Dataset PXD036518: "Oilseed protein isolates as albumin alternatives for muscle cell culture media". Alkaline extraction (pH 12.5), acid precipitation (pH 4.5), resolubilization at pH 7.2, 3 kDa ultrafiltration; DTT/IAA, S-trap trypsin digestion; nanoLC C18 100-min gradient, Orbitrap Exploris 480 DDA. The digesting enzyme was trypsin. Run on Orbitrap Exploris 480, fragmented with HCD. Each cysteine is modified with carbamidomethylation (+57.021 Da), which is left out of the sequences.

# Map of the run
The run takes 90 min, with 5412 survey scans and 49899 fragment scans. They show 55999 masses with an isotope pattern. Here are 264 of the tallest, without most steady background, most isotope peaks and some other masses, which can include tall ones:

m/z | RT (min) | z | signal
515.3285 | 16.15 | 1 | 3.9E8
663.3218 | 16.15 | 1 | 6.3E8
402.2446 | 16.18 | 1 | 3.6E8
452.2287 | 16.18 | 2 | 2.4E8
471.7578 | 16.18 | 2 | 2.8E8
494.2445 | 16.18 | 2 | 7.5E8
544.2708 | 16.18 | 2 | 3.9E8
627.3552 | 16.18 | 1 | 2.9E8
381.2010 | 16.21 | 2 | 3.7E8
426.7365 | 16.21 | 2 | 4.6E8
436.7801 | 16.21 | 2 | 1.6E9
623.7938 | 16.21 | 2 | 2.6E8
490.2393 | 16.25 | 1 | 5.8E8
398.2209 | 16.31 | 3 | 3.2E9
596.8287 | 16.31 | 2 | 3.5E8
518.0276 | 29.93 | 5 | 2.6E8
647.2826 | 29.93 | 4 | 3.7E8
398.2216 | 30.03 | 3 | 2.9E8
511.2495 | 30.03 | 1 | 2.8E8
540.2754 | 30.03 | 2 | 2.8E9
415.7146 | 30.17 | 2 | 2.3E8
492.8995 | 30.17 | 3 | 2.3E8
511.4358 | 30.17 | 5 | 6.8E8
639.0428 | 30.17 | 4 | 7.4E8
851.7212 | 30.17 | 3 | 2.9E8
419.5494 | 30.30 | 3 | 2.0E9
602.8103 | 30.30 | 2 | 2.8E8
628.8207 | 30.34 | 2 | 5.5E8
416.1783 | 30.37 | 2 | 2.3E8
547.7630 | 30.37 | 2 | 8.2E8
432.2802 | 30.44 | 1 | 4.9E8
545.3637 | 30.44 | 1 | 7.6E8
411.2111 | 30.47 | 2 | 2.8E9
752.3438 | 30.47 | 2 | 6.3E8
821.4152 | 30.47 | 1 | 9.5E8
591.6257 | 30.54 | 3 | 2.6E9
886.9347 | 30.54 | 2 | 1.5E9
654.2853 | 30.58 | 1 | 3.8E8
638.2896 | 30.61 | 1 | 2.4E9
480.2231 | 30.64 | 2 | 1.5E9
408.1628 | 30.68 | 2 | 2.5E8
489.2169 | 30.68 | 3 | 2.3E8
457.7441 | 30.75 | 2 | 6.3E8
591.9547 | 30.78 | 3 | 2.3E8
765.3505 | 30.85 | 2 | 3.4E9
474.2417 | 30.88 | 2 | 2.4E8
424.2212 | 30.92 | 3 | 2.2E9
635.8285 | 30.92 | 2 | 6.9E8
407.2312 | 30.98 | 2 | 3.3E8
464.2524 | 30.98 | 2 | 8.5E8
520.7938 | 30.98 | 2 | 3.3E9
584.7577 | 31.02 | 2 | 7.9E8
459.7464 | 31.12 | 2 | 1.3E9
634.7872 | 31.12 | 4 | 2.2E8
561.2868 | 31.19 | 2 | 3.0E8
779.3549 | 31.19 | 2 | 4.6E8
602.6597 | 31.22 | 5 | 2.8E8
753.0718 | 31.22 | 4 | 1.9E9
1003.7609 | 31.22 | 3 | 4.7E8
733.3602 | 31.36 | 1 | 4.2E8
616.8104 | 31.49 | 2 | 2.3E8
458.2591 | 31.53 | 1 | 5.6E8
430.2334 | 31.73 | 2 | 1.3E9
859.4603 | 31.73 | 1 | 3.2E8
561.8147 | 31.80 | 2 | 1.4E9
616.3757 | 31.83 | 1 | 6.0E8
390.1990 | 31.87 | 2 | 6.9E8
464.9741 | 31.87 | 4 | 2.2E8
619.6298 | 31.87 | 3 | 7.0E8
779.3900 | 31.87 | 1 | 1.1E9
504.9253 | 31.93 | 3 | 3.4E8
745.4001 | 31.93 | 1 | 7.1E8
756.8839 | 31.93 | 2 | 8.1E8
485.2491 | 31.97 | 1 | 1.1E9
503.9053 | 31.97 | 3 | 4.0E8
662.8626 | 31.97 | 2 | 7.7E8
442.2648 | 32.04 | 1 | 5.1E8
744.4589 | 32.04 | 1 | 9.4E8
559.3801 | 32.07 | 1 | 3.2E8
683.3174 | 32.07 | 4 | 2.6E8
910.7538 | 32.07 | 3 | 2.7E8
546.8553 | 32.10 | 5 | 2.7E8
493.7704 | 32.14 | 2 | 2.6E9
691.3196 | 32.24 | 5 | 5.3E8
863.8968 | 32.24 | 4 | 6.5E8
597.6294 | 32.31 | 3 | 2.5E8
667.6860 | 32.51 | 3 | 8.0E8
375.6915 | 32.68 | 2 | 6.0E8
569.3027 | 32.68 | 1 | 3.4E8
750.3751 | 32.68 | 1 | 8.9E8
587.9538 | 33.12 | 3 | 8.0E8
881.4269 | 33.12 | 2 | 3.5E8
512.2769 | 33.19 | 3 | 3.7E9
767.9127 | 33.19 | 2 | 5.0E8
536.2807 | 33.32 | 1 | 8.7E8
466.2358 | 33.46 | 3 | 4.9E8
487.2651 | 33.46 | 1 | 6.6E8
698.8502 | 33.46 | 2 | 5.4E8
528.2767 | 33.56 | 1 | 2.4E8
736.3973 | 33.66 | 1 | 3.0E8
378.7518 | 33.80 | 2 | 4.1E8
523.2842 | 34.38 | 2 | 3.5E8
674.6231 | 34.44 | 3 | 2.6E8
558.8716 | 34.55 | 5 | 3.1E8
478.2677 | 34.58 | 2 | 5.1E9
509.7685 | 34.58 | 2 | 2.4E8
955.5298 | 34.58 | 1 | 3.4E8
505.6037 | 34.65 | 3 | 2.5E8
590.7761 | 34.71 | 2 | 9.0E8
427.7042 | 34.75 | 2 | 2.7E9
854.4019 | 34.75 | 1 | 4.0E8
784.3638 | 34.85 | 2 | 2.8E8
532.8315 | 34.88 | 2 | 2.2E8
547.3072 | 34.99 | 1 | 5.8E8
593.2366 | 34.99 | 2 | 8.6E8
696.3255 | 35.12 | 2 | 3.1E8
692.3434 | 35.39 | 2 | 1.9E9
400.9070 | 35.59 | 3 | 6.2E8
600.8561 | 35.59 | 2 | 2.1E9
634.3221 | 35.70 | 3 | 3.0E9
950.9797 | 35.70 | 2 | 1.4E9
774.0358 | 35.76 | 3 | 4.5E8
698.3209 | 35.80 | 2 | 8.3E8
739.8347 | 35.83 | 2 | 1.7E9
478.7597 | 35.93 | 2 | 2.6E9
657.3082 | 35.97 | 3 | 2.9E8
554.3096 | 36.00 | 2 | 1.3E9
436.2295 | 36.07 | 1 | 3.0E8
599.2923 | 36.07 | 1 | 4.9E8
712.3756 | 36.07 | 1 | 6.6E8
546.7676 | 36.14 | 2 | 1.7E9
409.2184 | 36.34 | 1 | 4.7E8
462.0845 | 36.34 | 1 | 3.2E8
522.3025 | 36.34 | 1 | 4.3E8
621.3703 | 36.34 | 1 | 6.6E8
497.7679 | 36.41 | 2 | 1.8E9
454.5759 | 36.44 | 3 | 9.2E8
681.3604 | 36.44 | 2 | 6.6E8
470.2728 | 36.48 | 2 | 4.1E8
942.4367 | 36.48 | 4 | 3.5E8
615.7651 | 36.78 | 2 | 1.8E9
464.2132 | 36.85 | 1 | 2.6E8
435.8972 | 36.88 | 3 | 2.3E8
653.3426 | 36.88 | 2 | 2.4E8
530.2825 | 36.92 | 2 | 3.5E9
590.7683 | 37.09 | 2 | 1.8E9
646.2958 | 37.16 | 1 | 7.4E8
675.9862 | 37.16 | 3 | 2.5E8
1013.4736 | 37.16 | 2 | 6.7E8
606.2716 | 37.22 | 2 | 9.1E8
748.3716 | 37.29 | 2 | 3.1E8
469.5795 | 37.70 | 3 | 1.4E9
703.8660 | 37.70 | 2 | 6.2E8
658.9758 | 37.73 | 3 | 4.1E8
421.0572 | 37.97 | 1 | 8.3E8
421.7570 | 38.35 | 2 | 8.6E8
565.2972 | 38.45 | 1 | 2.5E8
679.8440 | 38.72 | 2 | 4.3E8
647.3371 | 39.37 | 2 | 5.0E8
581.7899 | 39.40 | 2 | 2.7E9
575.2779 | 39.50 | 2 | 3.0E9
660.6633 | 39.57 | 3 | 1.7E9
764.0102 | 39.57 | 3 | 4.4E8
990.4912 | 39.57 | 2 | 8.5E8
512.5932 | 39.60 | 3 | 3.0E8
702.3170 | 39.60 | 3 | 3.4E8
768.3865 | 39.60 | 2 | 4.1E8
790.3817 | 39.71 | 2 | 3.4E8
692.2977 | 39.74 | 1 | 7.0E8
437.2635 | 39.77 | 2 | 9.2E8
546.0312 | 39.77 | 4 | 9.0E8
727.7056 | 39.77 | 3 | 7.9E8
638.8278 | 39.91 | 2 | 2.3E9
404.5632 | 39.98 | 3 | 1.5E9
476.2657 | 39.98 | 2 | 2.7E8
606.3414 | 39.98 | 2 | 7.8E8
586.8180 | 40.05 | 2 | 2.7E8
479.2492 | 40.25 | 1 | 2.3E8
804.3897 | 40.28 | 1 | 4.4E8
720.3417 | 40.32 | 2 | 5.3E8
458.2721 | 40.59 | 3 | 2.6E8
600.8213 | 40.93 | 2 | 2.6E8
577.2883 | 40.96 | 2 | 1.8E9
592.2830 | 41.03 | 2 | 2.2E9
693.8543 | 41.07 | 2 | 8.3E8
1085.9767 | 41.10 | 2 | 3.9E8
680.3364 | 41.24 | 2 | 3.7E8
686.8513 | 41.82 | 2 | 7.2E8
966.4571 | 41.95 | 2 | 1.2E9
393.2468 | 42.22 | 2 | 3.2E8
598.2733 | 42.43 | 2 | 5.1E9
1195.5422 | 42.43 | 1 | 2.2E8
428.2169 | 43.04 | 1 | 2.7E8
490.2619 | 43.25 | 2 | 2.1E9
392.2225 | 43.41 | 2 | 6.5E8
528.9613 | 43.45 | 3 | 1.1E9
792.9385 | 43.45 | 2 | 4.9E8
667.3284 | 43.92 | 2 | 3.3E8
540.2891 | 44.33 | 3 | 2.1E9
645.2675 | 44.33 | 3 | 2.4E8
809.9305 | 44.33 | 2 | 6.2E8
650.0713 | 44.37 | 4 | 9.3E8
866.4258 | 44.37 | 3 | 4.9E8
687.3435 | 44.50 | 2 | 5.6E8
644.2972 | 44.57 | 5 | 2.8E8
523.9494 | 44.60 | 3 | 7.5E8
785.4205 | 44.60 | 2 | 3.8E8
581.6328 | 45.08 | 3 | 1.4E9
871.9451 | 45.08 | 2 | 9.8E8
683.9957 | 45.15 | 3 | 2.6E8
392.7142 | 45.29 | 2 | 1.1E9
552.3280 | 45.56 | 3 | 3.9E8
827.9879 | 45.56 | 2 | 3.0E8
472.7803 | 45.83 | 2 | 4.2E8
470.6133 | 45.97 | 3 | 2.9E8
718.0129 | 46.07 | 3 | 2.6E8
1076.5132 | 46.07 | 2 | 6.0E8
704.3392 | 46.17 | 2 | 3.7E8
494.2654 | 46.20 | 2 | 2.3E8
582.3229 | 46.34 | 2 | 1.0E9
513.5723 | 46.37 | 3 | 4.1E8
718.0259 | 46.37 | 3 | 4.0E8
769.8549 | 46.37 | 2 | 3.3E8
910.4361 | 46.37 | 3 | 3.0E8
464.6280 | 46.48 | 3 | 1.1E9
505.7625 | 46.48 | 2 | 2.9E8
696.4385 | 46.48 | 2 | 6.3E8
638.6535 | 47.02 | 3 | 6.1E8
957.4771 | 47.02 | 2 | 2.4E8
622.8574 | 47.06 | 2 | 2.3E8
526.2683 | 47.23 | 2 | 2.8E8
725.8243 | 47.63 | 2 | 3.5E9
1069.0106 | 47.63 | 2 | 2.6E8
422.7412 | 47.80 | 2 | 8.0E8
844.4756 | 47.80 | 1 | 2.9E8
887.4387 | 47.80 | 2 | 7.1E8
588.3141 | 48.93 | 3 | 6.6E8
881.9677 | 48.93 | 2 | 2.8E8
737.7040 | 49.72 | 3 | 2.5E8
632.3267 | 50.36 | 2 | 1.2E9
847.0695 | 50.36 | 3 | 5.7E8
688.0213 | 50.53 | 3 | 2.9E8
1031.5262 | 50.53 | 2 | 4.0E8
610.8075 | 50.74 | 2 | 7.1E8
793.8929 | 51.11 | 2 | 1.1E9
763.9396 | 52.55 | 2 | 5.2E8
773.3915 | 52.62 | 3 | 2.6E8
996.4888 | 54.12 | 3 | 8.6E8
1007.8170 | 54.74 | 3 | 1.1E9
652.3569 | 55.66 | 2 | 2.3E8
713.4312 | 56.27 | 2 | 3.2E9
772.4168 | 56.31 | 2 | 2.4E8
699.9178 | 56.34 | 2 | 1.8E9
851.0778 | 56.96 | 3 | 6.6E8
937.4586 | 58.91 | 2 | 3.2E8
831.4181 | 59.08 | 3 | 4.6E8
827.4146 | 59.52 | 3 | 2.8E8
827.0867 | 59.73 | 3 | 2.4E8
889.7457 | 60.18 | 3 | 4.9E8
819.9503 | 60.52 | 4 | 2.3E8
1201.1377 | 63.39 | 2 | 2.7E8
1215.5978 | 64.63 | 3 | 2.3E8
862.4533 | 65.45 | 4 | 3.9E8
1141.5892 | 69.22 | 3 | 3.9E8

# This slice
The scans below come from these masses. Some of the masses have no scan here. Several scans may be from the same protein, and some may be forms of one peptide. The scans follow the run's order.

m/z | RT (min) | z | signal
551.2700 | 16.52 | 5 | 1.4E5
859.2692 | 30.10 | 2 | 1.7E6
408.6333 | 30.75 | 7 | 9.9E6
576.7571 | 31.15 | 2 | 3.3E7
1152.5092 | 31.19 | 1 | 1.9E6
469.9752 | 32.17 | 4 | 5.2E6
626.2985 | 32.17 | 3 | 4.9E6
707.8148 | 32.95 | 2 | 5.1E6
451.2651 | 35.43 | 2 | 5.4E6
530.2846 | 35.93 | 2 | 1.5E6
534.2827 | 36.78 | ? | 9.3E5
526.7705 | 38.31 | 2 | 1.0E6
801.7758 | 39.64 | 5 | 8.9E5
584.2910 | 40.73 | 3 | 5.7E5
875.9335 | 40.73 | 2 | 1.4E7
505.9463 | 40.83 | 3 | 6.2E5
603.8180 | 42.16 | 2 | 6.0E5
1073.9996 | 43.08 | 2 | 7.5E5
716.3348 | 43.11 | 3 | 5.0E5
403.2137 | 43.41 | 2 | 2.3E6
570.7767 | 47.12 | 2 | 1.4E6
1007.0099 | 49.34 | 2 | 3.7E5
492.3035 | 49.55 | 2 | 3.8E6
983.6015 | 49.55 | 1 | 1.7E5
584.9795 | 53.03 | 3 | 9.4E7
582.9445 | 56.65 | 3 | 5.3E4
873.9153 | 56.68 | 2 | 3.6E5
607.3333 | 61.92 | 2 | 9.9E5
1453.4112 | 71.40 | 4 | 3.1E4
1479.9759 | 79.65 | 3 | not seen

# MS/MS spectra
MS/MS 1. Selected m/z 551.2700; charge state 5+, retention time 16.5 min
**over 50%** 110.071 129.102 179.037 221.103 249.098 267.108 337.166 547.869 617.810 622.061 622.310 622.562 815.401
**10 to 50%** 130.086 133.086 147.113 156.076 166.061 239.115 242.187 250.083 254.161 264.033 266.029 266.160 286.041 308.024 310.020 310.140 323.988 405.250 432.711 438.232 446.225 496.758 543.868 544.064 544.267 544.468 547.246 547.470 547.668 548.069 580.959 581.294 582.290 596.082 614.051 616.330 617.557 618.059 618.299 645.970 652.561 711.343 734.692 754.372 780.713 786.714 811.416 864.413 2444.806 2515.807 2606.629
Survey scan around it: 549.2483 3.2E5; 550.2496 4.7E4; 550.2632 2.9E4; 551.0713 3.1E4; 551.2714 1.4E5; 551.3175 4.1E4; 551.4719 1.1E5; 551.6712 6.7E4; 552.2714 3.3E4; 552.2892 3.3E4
Leading candidate: not identified

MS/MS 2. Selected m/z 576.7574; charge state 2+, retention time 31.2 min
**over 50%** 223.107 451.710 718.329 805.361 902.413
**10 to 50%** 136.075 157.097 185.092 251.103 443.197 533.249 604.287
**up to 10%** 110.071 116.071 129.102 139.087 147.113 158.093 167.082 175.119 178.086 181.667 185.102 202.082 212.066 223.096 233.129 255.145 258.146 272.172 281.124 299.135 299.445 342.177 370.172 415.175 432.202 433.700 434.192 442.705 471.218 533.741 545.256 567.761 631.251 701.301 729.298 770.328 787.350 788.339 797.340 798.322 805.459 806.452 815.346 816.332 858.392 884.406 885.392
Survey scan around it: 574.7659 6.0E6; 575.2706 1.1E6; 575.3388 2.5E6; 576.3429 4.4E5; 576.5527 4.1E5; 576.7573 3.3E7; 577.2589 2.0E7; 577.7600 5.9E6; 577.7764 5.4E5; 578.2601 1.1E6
Leading candidate: SYPSNATCPR
Certainty: 99%
What each peak is: 175.119: y1, 272.172: y2, 432.202: y3, 533.249: y4, 604.287: y5, 718.329: y6, 805.361: y7, 902.413: y8, 451.710: y8^2, 251.103: b2, 158.093: y1-17, 255.145: y2-17, 415.175: y3-17, 701.301: y6-17, 787.350: y7-18, 788.339: y7-17, 884.406: y8-18, 885.392: y8-17, 442.705: y8-18^2, 443.197: y8-17^2, 223.107: a2, 157.097: internal-PS-28, 167.082: internal-PS-18, 185.092: internal-PS, 202.082: internal-SN, 281.124: internal-PSN-18, 299.135: internal-PSN, 370.172: internal-PSNA, 471.218: internal-PSNAT, 631.251: internal-PSNATC, 136.075: Imm-Y

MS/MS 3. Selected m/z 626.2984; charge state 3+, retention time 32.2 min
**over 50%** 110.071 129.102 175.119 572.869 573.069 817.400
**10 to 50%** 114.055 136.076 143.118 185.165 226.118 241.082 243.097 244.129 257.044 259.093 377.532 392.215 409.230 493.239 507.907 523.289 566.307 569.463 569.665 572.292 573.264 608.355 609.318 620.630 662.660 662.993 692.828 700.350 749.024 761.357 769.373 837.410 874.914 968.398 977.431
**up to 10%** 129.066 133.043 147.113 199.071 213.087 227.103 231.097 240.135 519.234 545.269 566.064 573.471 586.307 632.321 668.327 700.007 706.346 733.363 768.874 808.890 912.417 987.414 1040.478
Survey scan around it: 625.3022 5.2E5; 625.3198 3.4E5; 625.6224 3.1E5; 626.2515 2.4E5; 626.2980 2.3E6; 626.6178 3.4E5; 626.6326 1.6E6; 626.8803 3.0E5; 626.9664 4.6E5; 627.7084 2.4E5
Leading candidate: [Acetyl]-AELHYQQQHQYPHR
Certainty: 99%
What each peak is: 175.119: y1, 409.230: y3, 572.292: y4, 700.350: y5, 837.410: y6, 692.828: y10^2, 761.357: y11^2, 507.907: y11^3, 114.055: b1, 243.097: b2, 493.239: b4, 912.417: b7, 1040.478: b8, 110.071: Imm-H, 136.076: Imm-Y

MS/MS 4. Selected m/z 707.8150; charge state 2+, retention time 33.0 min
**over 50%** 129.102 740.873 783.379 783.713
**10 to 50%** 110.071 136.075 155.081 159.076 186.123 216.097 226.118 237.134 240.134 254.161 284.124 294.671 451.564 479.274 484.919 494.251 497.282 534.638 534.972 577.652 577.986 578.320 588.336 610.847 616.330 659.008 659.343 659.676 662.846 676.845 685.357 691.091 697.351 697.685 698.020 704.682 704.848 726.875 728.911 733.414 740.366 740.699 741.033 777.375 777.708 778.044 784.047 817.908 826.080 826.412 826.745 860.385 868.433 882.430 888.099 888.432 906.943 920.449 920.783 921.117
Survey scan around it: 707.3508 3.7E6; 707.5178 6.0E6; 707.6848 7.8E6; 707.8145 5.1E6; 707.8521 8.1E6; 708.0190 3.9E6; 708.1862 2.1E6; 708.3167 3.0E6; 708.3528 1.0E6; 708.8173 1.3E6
Leading candidate: AGGKPNDYGYGTGGT
Certainty: 60%
What each peak is: 860.385: b9, 159.076: y2-18, 216.097: y3-18, 136.075: Imm-Y

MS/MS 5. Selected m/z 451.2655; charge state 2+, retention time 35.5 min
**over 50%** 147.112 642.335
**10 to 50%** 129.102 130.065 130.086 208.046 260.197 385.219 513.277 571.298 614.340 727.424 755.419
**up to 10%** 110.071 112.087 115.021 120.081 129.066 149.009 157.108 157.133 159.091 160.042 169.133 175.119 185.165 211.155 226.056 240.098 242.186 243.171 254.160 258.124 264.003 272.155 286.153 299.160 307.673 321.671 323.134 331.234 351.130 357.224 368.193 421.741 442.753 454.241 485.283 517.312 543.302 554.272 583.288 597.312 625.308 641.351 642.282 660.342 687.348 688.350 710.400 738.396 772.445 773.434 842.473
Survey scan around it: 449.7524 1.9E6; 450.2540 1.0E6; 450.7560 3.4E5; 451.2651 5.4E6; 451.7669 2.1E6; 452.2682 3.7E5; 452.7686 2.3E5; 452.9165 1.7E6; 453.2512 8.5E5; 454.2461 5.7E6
Leading candidate: RVEWALK
Certainty: 98%
What each peak is: 147.112: y1, 260.197: y2, 331.234: y3, 517.312: y4, 385.219: b3, 571.298: b4, 286.153: b4^2, 642.335: b5, 321.671: b5^2, 755.419: b6, 129.102: y1-18, 130.086: y1-17, 242.186: y2-18, 243.171: y2-17, 368.193: b3-17, 554.272: b4-17, 625.308: b5-17, 738.396: b6-17, 357.224: a3, 543.302: a4, 614.340: a5, 727.424: a6, 442.753: prec-17^2, 258.124: internal-WA, 112.087: Imm-R-17, 159.091: Imm-W

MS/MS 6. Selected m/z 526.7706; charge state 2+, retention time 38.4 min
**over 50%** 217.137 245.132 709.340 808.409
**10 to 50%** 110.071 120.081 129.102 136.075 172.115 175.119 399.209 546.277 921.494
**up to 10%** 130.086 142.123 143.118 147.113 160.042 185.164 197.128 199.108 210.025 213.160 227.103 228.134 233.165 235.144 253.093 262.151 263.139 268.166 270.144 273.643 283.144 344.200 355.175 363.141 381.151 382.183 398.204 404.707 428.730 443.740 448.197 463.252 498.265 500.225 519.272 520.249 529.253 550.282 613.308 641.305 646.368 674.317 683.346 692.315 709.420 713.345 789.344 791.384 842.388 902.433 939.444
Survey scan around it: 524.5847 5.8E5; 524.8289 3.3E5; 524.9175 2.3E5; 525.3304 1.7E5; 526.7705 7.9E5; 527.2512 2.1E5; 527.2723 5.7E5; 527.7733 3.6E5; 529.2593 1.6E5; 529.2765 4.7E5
Leading candidate: MLVYFHSR
Certainty: 99%
What each peak is: 175.119: y1, 262.151: y2, 399.209: y3, 546.277: y4, 273.643: y4^2, 709.340: y5, 355.175: y5^2, 808.409: y6, 404.707: y6^2, 921.494: y7, 245.132: b2, 344.200: b3, 791.384: b6, 382.183: y3-17, 529.253: y4-17, 692.315: y5-17, 217.137: a2, 185.164: internal-LV-28, 213.160: internal-LV, 235.144: internal-VY-28, 263.139: internal-VY, 448.197: internal-YFH, 110.071: Imm-H, 120.081: Imm-F, 136.075: Imm-Y

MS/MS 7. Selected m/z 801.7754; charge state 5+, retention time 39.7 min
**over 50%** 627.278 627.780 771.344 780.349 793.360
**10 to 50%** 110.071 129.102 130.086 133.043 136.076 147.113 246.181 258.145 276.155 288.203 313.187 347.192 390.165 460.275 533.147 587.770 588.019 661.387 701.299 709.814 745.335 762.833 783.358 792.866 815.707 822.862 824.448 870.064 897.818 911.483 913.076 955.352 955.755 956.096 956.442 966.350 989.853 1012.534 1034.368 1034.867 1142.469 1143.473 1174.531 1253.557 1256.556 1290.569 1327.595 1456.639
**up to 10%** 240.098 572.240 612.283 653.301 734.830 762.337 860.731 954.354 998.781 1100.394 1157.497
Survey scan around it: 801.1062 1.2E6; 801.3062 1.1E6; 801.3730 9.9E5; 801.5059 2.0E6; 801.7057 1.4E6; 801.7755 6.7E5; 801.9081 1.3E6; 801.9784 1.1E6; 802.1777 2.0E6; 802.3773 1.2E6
Leading candidate: [Acetyl]-AELHYQQQHQYPHRYPNDPYEQQTSYSTQVVK
Certainty: 90%
What each peak is: 147.113: y1, 246.181: y2, 661.387: y6, 824.448: y7, 911.483: y8, 1012.534: y9, 653.301: b10^2, 734.830: b11^2, 783.358: b12^2, 1174.531: b18^2, 815.707: b19^3, 870.064: b20^3, 913.076: b21^3, 955.755: b22^3, 129.102: y1-18, 130.086: y1-17, 390.165: internal-PYE, 110.071: Imm-H, 136.076: Imm-Y, 956.096: b22^3 iso1

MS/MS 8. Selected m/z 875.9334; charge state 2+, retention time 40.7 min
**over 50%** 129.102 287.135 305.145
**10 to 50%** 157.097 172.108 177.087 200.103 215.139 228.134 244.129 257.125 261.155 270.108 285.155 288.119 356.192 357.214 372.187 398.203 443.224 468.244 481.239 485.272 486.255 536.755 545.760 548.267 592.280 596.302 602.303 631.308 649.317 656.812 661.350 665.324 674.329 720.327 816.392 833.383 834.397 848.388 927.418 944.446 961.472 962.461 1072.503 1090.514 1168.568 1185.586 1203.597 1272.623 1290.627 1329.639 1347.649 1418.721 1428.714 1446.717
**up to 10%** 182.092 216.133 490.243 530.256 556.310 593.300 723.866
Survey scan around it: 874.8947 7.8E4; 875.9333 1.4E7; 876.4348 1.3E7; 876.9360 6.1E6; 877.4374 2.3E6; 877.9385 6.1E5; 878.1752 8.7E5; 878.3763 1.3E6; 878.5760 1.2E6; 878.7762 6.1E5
Leading candidate: EIKDYGQQQISGVQAS
Certainty: 99%
What each peak is: 177.087: y2, 305.145: y3, 548.267: y6, 661.350: y7, 486.255: b4, 649.317: b5, 834.397: b7, 962.461: b8, 1090.514: b9, 545.760: b9^2, 1203.597: b10, 602.303: b10^2, 1290.627: b11, 1347.649: b12, 674.329: b12^2, 1446.717: b13, 723.866: b13^2, 287.135: y3-18, 288.119: y3-17, 443.224: y5-18, 530.256: y6-18, 468.244: b4-18, 631.308: b5-18, 816.392: b7-18, 944.446: b8-18, 1072.503: b9-18, 536.755: b9-18^2, 1185.586: b10-18, 593.300: b10-18^2, 1272.623: b11-18, 1329.639: b12-18, 665.324: b12-18^2, 1428.714: b13-18, 215.139: a2, 1418.721: a13, 129.102: internal-GV-28, 157.097: internal-GV, 172.108: internal-QA-28, 200.103: internal-QA, 216.133: internal-KD-28, 228.134: internal-VQ, 244.129: internal-KD, 257.125: internal-QQ, 285.155: internal-GVQ, 356.192: internal-GVQA, 357.214: internal-IKD, 372.187: internal-SGVQ

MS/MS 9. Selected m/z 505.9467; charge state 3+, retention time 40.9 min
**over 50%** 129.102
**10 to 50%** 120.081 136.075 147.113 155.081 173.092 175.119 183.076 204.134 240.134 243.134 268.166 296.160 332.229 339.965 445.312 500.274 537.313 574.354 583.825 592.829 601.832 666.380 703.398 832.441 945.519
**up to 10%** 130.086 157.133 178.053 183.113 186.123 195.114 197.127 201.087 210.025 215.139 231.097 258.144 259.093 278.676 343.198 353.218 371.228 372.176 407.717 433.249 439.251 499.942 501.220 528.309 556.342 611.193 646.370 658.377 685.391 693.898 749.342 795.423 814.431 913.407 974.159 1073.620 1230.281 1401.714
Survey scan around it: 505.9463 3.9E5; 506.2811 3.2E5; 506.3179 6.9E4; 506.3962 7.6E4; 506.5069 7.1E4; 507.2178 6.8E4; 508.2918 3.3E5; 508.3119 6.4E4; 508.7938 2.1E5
Leading candidate: EAIEKIEEEIKGK
Certainty: 99%
What each peak is: 147.113: y1, 204.134: y2, 332.229: y3, 445.312: y4, 574.354: y5, 703.398: y6, 832.441: y7, 945.519: y8, 1073.620: y9, 537.313: y9^2, 601.832: y10^2, 658.377: y11^2, 439.251: y11^3, 693.898: y12^2, 201.087: b2, 129.102: y1-18, 130.086: y1-17, 186.123: y2-18, 556.342: y5-18, 278.676: y5-18^2, 685.391: y6-18, 343.198: y6-18^2, 814.431: y7-18, 407.717: y7-18^2, 528.309: y9-18^2, 592.829: y10-18^2, 183.076: b2-18, 296.160: b3-18, 666.380: b6-18, 795.423: b7-18, 173.092: a2, 499.942: prec-18^3, 500.274: prec-17^3, 215.139: internal-IE-28, 231.097: internal-EE-28, 240.134: internal-EK-18, 243.134: internal-IE, 258.144: internal-EK, 259.093: internal-EE, 353.218: internal-IEK-18, 371.228: internal-IEK, 372.176: internal-IEE, 501.220: internal-IEEE

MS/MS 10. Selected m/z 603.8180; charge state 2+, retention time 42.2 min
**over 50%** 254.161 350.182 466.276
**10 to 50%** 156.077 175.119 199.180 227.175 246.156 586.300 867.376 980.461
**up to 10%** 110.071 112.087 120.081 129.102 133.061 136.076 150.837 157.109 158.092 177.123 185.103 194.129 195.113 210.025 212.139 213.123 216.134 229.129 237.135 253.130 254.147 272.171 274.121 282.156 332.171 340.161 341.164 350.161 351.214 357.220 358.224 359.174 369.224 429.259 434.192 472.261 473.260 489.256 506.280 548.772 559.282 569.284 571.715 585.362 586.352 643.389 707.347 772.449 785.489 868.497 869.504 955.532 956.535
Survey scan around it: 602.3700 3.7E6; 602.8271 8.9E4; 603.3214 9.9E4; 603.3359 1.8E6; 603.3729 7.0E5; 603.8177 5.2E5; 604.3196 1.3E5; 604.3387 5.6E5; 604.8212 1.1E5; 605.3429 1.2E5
Leading candidate: LIICGGSAYPR
Certainty: 98%
What each peak is: 175.119: y1, 272.171: y2, 707.347: y7, 867.376: y8, 434.192: y8^2, 980.461: y9, 227.175: b2, 157.109: y1-18, 158.092: y1-17, 254.161: y2-18, 199.180: a2, 112.087: Imm-R-17, 136.076: Imm-Y

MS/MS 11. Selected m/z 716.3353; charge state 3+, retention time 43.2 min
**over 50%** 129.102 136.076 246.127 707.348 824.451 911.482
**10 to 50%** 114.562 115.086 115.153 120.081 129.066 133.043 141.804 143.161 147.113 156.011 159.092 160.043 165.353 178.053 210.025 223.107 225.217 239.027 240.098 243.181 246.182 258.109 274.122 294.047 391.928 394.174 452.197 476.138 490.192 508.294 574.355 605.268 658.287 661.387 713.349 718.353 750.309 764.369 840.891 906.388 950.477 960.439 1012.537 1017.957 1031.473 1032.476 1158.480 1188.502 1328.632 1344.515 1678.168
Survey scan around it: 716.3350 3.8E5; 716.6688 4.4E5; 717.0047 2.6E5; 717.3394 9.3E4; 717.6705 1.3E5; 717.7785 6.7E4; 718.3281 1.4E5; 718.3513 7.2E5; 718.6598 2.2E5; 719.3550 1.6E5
Compared with scan 7, this peptide measures about 1857.86 Da lighter. The peaks in common include scan 7's y1, y2, y6, y7, y8 and y9.
Leading candidate: YPNDPYEQQTSYSTQVVK
Certainty: 99%
What each peak is: 147.113: y1, 246.182: y2, 574.355: y5, 661.387: y6, 824.451: y7, 911.482: y8, 1012.537: y9, 490.192: b4, 750.309: b6, 129.102: y1-18, 136.076: Imm-Y

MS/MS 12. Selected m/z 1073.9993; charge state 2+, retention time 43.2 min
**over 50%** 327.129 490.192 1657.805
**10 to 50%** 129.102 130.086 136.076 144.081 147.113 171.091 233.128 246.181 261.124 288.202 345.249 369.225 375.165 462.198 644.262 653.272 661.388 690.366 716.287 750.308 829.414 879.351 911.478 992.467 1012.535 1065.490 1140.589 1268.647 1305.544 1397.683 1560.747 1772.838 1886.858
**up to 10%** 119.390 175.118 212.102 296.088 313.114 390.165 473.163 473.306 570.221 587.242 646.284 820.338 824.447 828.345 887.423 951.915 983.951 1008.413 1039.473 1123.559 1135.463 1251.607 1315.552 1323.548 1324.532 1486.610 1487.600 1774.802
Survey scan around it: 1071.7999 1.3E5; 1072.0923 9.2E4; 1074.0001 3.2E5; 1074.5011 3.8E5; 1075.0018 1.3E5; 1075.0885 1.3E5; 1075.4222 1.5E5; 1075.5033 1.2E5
The same neutral mass as scan 11, in a different charge state and at about the same time. Shared peaks include that scan's b4, b6, y1, y2, y6, y7, y8 and y9.
Leading candidate: YPNDPYEQQTSYSTQVVK
Certainty: 99%
What each peak is: 147.113: y1, 246.181: y2, 345.249: y3, 473.306: y4, 661.388: y6, 824.447: y7, 911.478: y8, 1012.535: y9, 1140.589: y10, 1268.647: y11, 1397.683: y12, 1560.747: y13, 1657.805: y14, 1772.838: y15, 1886.858: y16, 992.467: y17^2, 261.124: b2, 375.165: b3, 490.192: b4, 587.242: b5, 750.308: b6, 879.351: b7, 1135.463: b9, 1323.548: b11, 1486.610: b12, 129.102: y1-18, 130.086: y1-17, 1123.559: y10-17, 983.951: y17-17^2, 473.163: b4-17, 570.221: b5-17, 1305.544: b11-18, 233.128: a2, 462.198: a4, 1065.490: prec-17^2, 212.102: internal-PN, 327.129: internal-PND, 390.165: internal-PYE, 646.284: internal-PYEQQ, 716.287: internal-PNDPYE, 136.076: Imm-Y

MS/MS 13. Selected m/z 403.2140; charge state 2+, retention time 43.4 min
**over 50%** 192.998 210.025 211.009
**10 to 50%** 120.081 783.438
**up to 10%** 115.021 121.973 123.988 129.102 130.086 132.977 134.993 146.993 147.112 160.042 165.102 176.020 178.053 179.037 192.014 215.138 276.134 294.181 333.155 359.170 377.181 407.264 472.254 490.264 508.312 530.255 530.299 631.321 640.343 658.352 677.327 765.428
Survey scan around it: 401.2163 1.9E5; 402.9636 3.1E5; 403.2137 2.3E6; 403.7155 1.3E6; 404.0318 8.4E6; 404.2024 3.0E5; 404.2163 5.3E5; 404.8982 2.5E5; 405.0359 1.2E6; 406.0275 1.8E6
Leading candidate: FPAITAW
Certainty: 85%
What each peak is: 276.134: y2, 377.181: y3, 490.264: y4, 658.352: y6, 530.299: b5, 359.170: y3-18, 472.254: y4-18, 640.343: y6-18, 120.081: Imm-F

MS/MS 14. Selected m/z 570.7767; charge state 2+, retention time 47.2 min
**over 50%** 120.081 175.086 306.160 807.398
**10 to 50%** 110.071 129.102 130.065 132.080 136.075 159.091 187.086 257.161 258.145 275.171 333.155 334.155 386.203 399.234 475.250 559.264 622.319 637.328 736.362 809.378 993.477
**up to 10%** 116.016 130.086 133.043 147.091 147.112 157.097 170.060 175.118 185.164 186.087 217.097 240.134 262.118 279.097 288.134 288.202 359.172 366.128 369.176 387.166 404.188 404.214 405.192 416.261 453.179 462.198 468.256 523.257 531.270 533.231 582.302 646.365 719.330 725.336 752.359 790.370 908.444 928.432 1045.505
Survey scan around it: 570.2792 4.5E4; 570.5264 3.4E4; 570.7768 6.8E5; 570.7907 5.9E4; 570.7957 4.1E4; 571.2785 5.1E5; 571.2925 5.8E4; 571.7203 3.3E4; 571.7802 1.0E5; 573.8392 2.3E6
Leading candidate: FWANFAEQK
Certainty: 99%
What each peak is: 147.112: y1, 275.171: y2, 404.214: y3, 475.250: y4, 622.319: y5, 736.362: y6, 807.398: y7, 993.477: y8, 334.155: b2, 405.192: b3, 129.102: y1-18, 130.086: y1-17, 257.161: y2-18, 258.145: y2-17, 386.203: y3-18, 790.370: y7-17, 719.330: b6-18, 306.160: a2, 186.087: internal-AN, 262.118: internal-NF, 333.155: internal-ANF, 462.198: internal-NFAE, 120.081: Imm-F, 159.091: Imm-W

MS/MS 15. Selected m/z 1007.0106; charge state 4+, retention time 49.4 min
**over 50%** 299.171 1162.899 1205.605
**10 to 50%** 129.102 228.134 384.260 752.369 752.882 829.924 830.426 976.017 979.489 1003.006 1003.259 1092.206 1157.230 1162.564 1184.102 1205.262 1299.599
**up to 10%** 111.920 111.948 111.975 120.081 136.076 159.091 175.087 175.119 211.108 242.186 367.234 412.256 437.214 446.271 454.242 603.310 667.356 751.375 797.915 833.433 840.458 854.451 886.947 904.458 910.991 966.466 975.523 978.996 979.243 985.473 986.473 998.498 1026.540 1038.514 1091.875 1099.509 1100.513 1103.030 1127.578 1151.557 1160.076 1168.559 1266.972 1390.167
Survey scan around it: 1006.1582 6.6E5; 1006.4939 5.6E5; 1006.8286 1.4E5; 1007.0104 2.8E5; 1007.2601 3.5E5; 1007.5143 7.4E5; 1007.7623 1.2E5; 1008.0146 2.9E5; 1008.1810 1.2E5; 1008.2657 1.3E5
Leading candidate: no confident match

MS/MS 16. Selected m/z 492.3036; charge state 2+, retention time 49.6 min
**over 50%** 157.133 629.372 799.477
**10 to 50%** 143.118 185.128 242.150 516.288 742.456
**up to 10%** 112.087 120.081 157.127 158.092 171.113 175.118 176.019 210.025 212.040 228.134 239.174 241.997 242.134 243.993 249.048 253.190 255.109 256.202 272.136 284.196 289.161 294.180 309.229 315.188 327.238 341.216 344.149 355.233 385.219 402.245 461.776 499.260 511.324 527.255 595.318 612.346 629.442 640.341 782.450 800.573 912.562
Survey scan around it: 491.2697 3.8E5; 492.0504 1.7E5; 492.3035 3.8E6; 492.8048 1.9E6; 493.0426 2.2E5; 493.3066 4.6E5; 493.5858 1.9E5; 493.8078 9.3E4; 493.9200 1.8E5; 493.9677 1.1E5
Leading candidate: ALGILNLNR
Certainty: 99%
What each peak is: 175.118: y1, 289.161: y2, 402.245: y3, 516.288: y4, 629.372: y5, 315.188: y5^2, 742.456: y6, 799.477: y7, 912.562: y8, 185.128: b2, 242.150: b3, 355.233: b4, 158.092: y1-17, 272.136: y2-17, 385.219: y3-17, 499.260: y4-17, 612.346: y5-17, 782.450: y7-17, 157.133: a2, 327.238: a4, 143.118: internal-LG-28, 171.113: internal-LG, 228.134: internal-LN, 284.196: internal-LGI, 341.216: internal-ILN, 112.087: Imm-R-17

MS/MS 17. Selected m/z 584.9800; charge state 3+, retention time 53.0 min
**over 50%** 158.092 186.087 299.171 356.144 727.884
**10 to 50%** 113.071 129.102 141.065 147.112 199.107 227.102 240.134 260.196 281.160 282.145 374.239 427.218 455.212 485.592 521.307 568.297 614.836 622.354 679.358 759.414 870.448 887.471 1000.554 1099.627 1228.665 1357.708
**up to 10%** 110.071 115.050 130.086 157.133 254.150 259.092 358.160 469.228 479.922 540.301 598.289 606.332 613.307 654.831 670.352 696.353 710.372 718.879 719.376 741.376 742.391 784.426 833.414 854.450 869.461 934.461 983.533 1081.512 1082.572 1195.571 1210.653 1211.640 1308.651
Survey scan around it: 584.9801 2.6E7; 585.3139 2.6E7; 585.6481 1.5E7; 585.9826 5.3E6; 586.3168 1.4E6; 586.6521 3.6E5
Leading candidate: NIAVGSPNEATRPDALK
Certainty: 35%
Alternative assignments: NAIVGSPNEATRPDALK (confidence 30%)
The order of two neighbouring residues is in doubt.
What each peak is (first sequence): 147.112: y1, 260.196: y2, 1000.554: y9, 1211.640: y11, 606.332: y11^2, 727.884: y14^2, 485.592: y14^3, 299.171: b3, 129.102: y1-18, 130.086: y1-17, 983.533: y9-17, 718.879: y14-18^2, 719.376: y14-17^2, 281.160: b3-18, 282.145: b3-17

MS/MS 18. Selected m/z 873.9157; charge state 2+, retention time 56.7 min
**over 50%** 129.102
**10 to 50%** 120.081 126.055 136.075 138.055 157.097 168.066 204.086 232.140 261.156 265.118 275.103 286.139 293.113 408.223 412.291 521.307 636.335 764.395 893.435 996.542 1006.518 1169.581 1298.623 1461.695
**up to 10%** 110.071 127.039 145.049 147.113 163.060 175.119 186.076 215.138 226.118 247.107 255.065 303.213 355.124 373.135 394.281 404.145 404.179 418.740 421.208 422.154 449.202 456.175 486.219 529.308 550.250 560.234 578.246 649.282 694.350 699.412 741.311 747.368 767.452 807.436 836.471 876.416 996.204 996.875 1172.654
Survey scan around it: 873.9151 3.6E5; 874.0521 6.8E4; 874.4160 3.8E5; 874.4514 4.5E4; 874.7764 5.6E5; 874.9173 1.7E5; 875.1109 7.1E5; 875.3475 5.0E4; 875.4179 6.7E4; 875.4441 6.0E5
Leading candidate: GVEYEYIEQDIFNK
Certainty: 99%
What each peak is: 147.113: y1, 261.156: y2, 408.223: y3, 521.307: y4, 636.335: y5, 764.395: y6, 893.435: y7, 1006.518: y8, 1169.581: y9, 1298.623: y10, 1461.695: y11, 157.097: b2, 286.139: b3, 449.202: b4, 578.246: b5, 741.311: b6, 747.368: y6-17, 876.416: y7-17, 560.234: b5-18, 129.102: a2, 421.208: a4, 550.250: a5, 265.118: internal-EY-28, 275.103: internal-EY-18, 293.113: internal-EY, 355.124: internal-EQD-18, 373.135: internal-EQD, 404.145: internal-EYE-18, 422.154: internal-EYE, 456.175: internal-YEY, 486.219: internal-IEQD, 120.081: Imm-F, 136.075: Imm-Y

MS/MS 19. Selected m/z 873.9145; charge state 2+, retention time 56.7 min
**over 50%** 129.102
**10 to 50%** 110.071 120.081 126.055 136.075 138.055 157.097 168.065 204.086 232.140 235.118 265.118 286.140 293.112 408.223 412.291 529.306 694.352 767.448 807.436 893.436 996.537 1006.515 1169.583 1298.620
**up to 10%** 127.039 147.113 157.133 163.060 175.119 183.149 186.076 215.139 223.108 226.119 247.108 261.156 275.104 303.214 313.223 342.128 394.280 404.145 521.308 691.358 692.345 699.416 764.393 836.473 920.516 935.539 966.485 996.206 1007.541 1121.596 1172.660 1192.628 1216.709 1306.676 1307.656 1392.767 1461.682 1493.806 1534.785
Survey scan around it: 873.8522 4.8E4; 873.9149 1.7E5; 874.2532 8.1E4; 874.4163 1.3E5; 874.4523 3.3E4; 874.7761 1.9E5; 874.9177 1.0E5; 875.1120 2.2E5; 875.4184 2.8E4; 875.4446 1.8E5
The same precursor as scan 18 and at about the same time. Recurring here: that scan's y3, y4, y6, y7, y8, y9, y10 and y11.
Leading candidate: GVEYEYIEQDIFNK
Certainty: 99%
What each peak is: 147.113: y1, 261.156: y2, 408.223: y3, 521.308: y4, 764.393: y6, 893.436: y7, 1006.515: y8, 1169.583: y9, 1298.620: y10, 1461.682: y11, 157.097: b2, 286.140: b3, 129.102: a2, 120.081: Imm-F, 136.075: Imm-Y

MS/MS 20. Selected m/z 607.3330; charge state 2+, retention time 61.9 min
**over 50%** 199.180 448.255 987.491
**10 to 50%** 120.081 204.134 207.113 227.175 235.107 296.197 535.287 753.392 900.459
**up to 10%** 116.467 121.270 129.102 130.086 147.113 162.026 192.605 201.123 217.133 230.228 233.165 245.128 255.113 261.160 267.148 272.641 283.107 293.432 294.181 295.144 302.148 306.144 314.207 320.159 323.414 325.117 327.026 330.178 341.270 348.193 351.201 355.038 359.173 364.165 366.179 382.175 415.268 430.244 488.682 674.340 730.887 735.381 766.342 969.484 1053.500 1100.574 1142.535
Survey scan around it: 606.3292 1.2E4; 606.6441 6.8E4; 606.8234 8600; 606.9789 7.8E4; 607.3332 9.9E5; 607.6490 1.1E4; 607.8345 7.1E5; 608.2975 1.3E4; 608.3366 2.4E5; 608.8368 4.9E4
Leading candidate: LLSFFASPFGK
Certainty: 99%
What each peak is: 147.113: y1, 204.134: y2, 351.201: y3, 448.255: y4, 535.287: y5, 753.392: y7, 900.459: y8, 987.491: y9, 1100.574: y10, 227.175: b2, 314.207: b3, 129.102: y1-18, 130.086: y1-17, 430.244: y4-18, 735.381: y7-18, 969.484: y9-18, 296.197: b3-18, 199.180: a2, 201.123: internal-LS, 207.113: internal-SF-28, 217.133: internal-PF-28, 235.107: internal-SF, 245.128: internal-PF, 267.148: internal-FF-28, 295.144: internal-FF, 302.148: internal-PFG, 306.144: internal-FAS, 330.178: internal-LSF-18, 348.193: internal-LSF, 364.165: internal-SFF-18, 366.179: internal-FFA, 382.175: internal-SFF, 120.081: Imm-F

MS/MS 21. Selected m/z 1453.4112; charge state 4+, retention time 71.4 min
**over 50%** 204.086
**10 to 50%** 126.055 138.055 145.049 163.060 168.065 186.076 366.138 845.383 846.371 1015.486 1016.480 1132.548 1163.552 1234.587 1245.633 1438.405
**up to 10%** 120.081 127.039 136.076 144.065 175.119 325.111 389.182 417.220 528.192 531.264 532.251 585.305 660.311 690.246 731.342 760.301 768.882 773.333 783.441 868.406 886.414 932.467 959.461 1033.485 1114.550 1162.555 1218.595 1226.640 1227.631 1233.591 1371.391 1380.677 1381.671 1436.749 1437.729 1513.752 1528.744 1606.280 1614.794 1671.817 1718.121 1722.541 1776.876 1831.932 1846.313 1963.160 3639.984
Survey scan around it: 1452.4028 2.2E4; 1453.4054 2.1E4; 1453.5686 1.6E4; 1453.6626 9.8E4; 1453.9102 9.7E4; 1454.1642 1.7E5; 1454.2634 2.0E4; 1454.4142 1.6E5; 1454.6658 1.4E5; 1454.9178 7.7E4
Leading candidate: no reliable match

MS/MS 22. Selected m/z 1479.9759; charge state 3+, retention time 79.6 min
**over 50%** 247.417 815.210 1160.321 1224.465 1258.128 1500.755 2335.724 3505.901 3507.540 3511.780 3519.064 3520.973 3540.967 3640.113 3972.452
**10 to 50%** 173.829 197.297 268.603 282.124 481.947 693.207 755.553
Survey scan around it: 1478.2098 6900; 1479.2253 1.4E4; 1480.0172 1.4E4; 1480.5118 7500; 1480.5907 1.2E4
Leading candidate: not identified

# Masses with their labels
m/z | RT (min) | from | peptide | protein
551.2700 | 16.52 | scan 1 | no label | -
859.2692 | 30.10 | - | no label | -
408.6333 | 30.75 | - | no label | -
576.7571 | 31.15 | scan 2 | SYPSNATCPR | Hydrophobic seed protein (P24337)
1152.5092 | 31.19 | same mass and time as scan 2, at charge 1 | SYPSNATCPR | Hydrophobic seed protein (P24337)
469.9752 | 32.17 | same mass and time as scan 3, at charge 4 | [Acetyl]-AELHYQQQHQYPHR | OLEO1
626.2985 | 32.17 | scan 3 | [Acetyl]-AELHYQQQHQYPHR | OLEO1
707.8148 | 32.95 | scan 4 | AGGKPNDYGYGTGGT (uncertain) | GMPM1, if the peptide is right
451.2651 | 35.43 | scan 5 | RVEWALK | glutathione transferase (C6SZR4)
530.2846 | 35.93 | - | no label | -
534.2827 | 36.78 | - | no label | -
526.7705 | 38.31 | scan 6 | MLVYFHSR | glutathione transferase (C6SZR4)
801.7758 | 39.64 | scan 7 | [Acetyl]-AELHYQQQHQYPHRYPNDPYEQQTSYSTQVVK | OLEO1
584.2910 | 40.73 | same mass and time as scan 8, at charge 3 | EIKDYGQQQISGVQAS | OLEO1
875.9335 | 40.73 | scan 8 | EIKDYGQQQISGVQAS | OLEO1
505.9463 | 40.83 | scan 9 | EAIEKIEEEIKGK | glutathione transferase (C6SZR4)
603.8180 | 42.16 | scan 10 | LIICGGSAYPR | Serine hydroxymethyltransferase (A0A0R0IUS1)
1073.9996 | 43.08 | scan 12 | YPNDPYEQQTSYSTQVVK | OLEO1
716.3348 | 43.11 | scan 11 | YPNDPYEQQTSYSTQVVK | OLEO1
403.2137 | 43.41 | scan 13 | FPAITAW | glutathione transferase (C6SZR4)
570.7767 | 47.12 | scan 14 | FWANFAEQK | glutathione transferase (C6SZR4)
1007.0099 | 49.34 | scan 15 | no label | -
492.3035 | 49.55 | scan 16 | ALGILNLNR | Hydrophobic seed protein (P24337)
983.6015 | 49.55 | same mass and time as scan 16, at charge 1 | ALGILNLNR | Hydrophobic seed protein (P24337)
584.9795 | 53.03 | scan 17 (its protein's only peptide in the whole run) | NIAVGSPNEATRPDALK (only a guess) | hypothetical protein (A0A817APZ1), if the peptide is right (rests on one peptide)
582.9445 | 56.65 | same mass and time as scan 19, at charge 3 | GVEYEYIEQDIFNK | glutathione transferase (C6SZR4)
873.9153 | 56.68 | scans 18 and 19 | GVEYEYIEQDIFNK | glutathione transferase (C6SZR4)
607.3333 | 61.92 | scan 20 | LLSFFASPFGK | glutathione transferase (C6SZR4)
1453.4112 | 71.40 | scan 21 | no label | -
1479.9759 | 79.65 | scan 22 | no label | -

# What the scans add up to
- Scans 2 and 16: 2 peptides of Hydrophobic seed protein (P24337). These scans cover residues 50-58 and 70-79 of its 80 residues.
- Scans 3, 7, 8, 11 and 12: 4 peptides of Oleosin 1 (OLEO1, A0A0R0EDR0). These scans cover residues 2-33 and 132-147 of its 147 residues.
- Scans 5, 6, 9, 13, 14, 18, 19 and 20: 7 peptides of glutathione transferase (C6SZR4). These scans cover residues 8-25, 28-41, 97-105, 130-142, 181-187 and 207-214 of its 244 residues.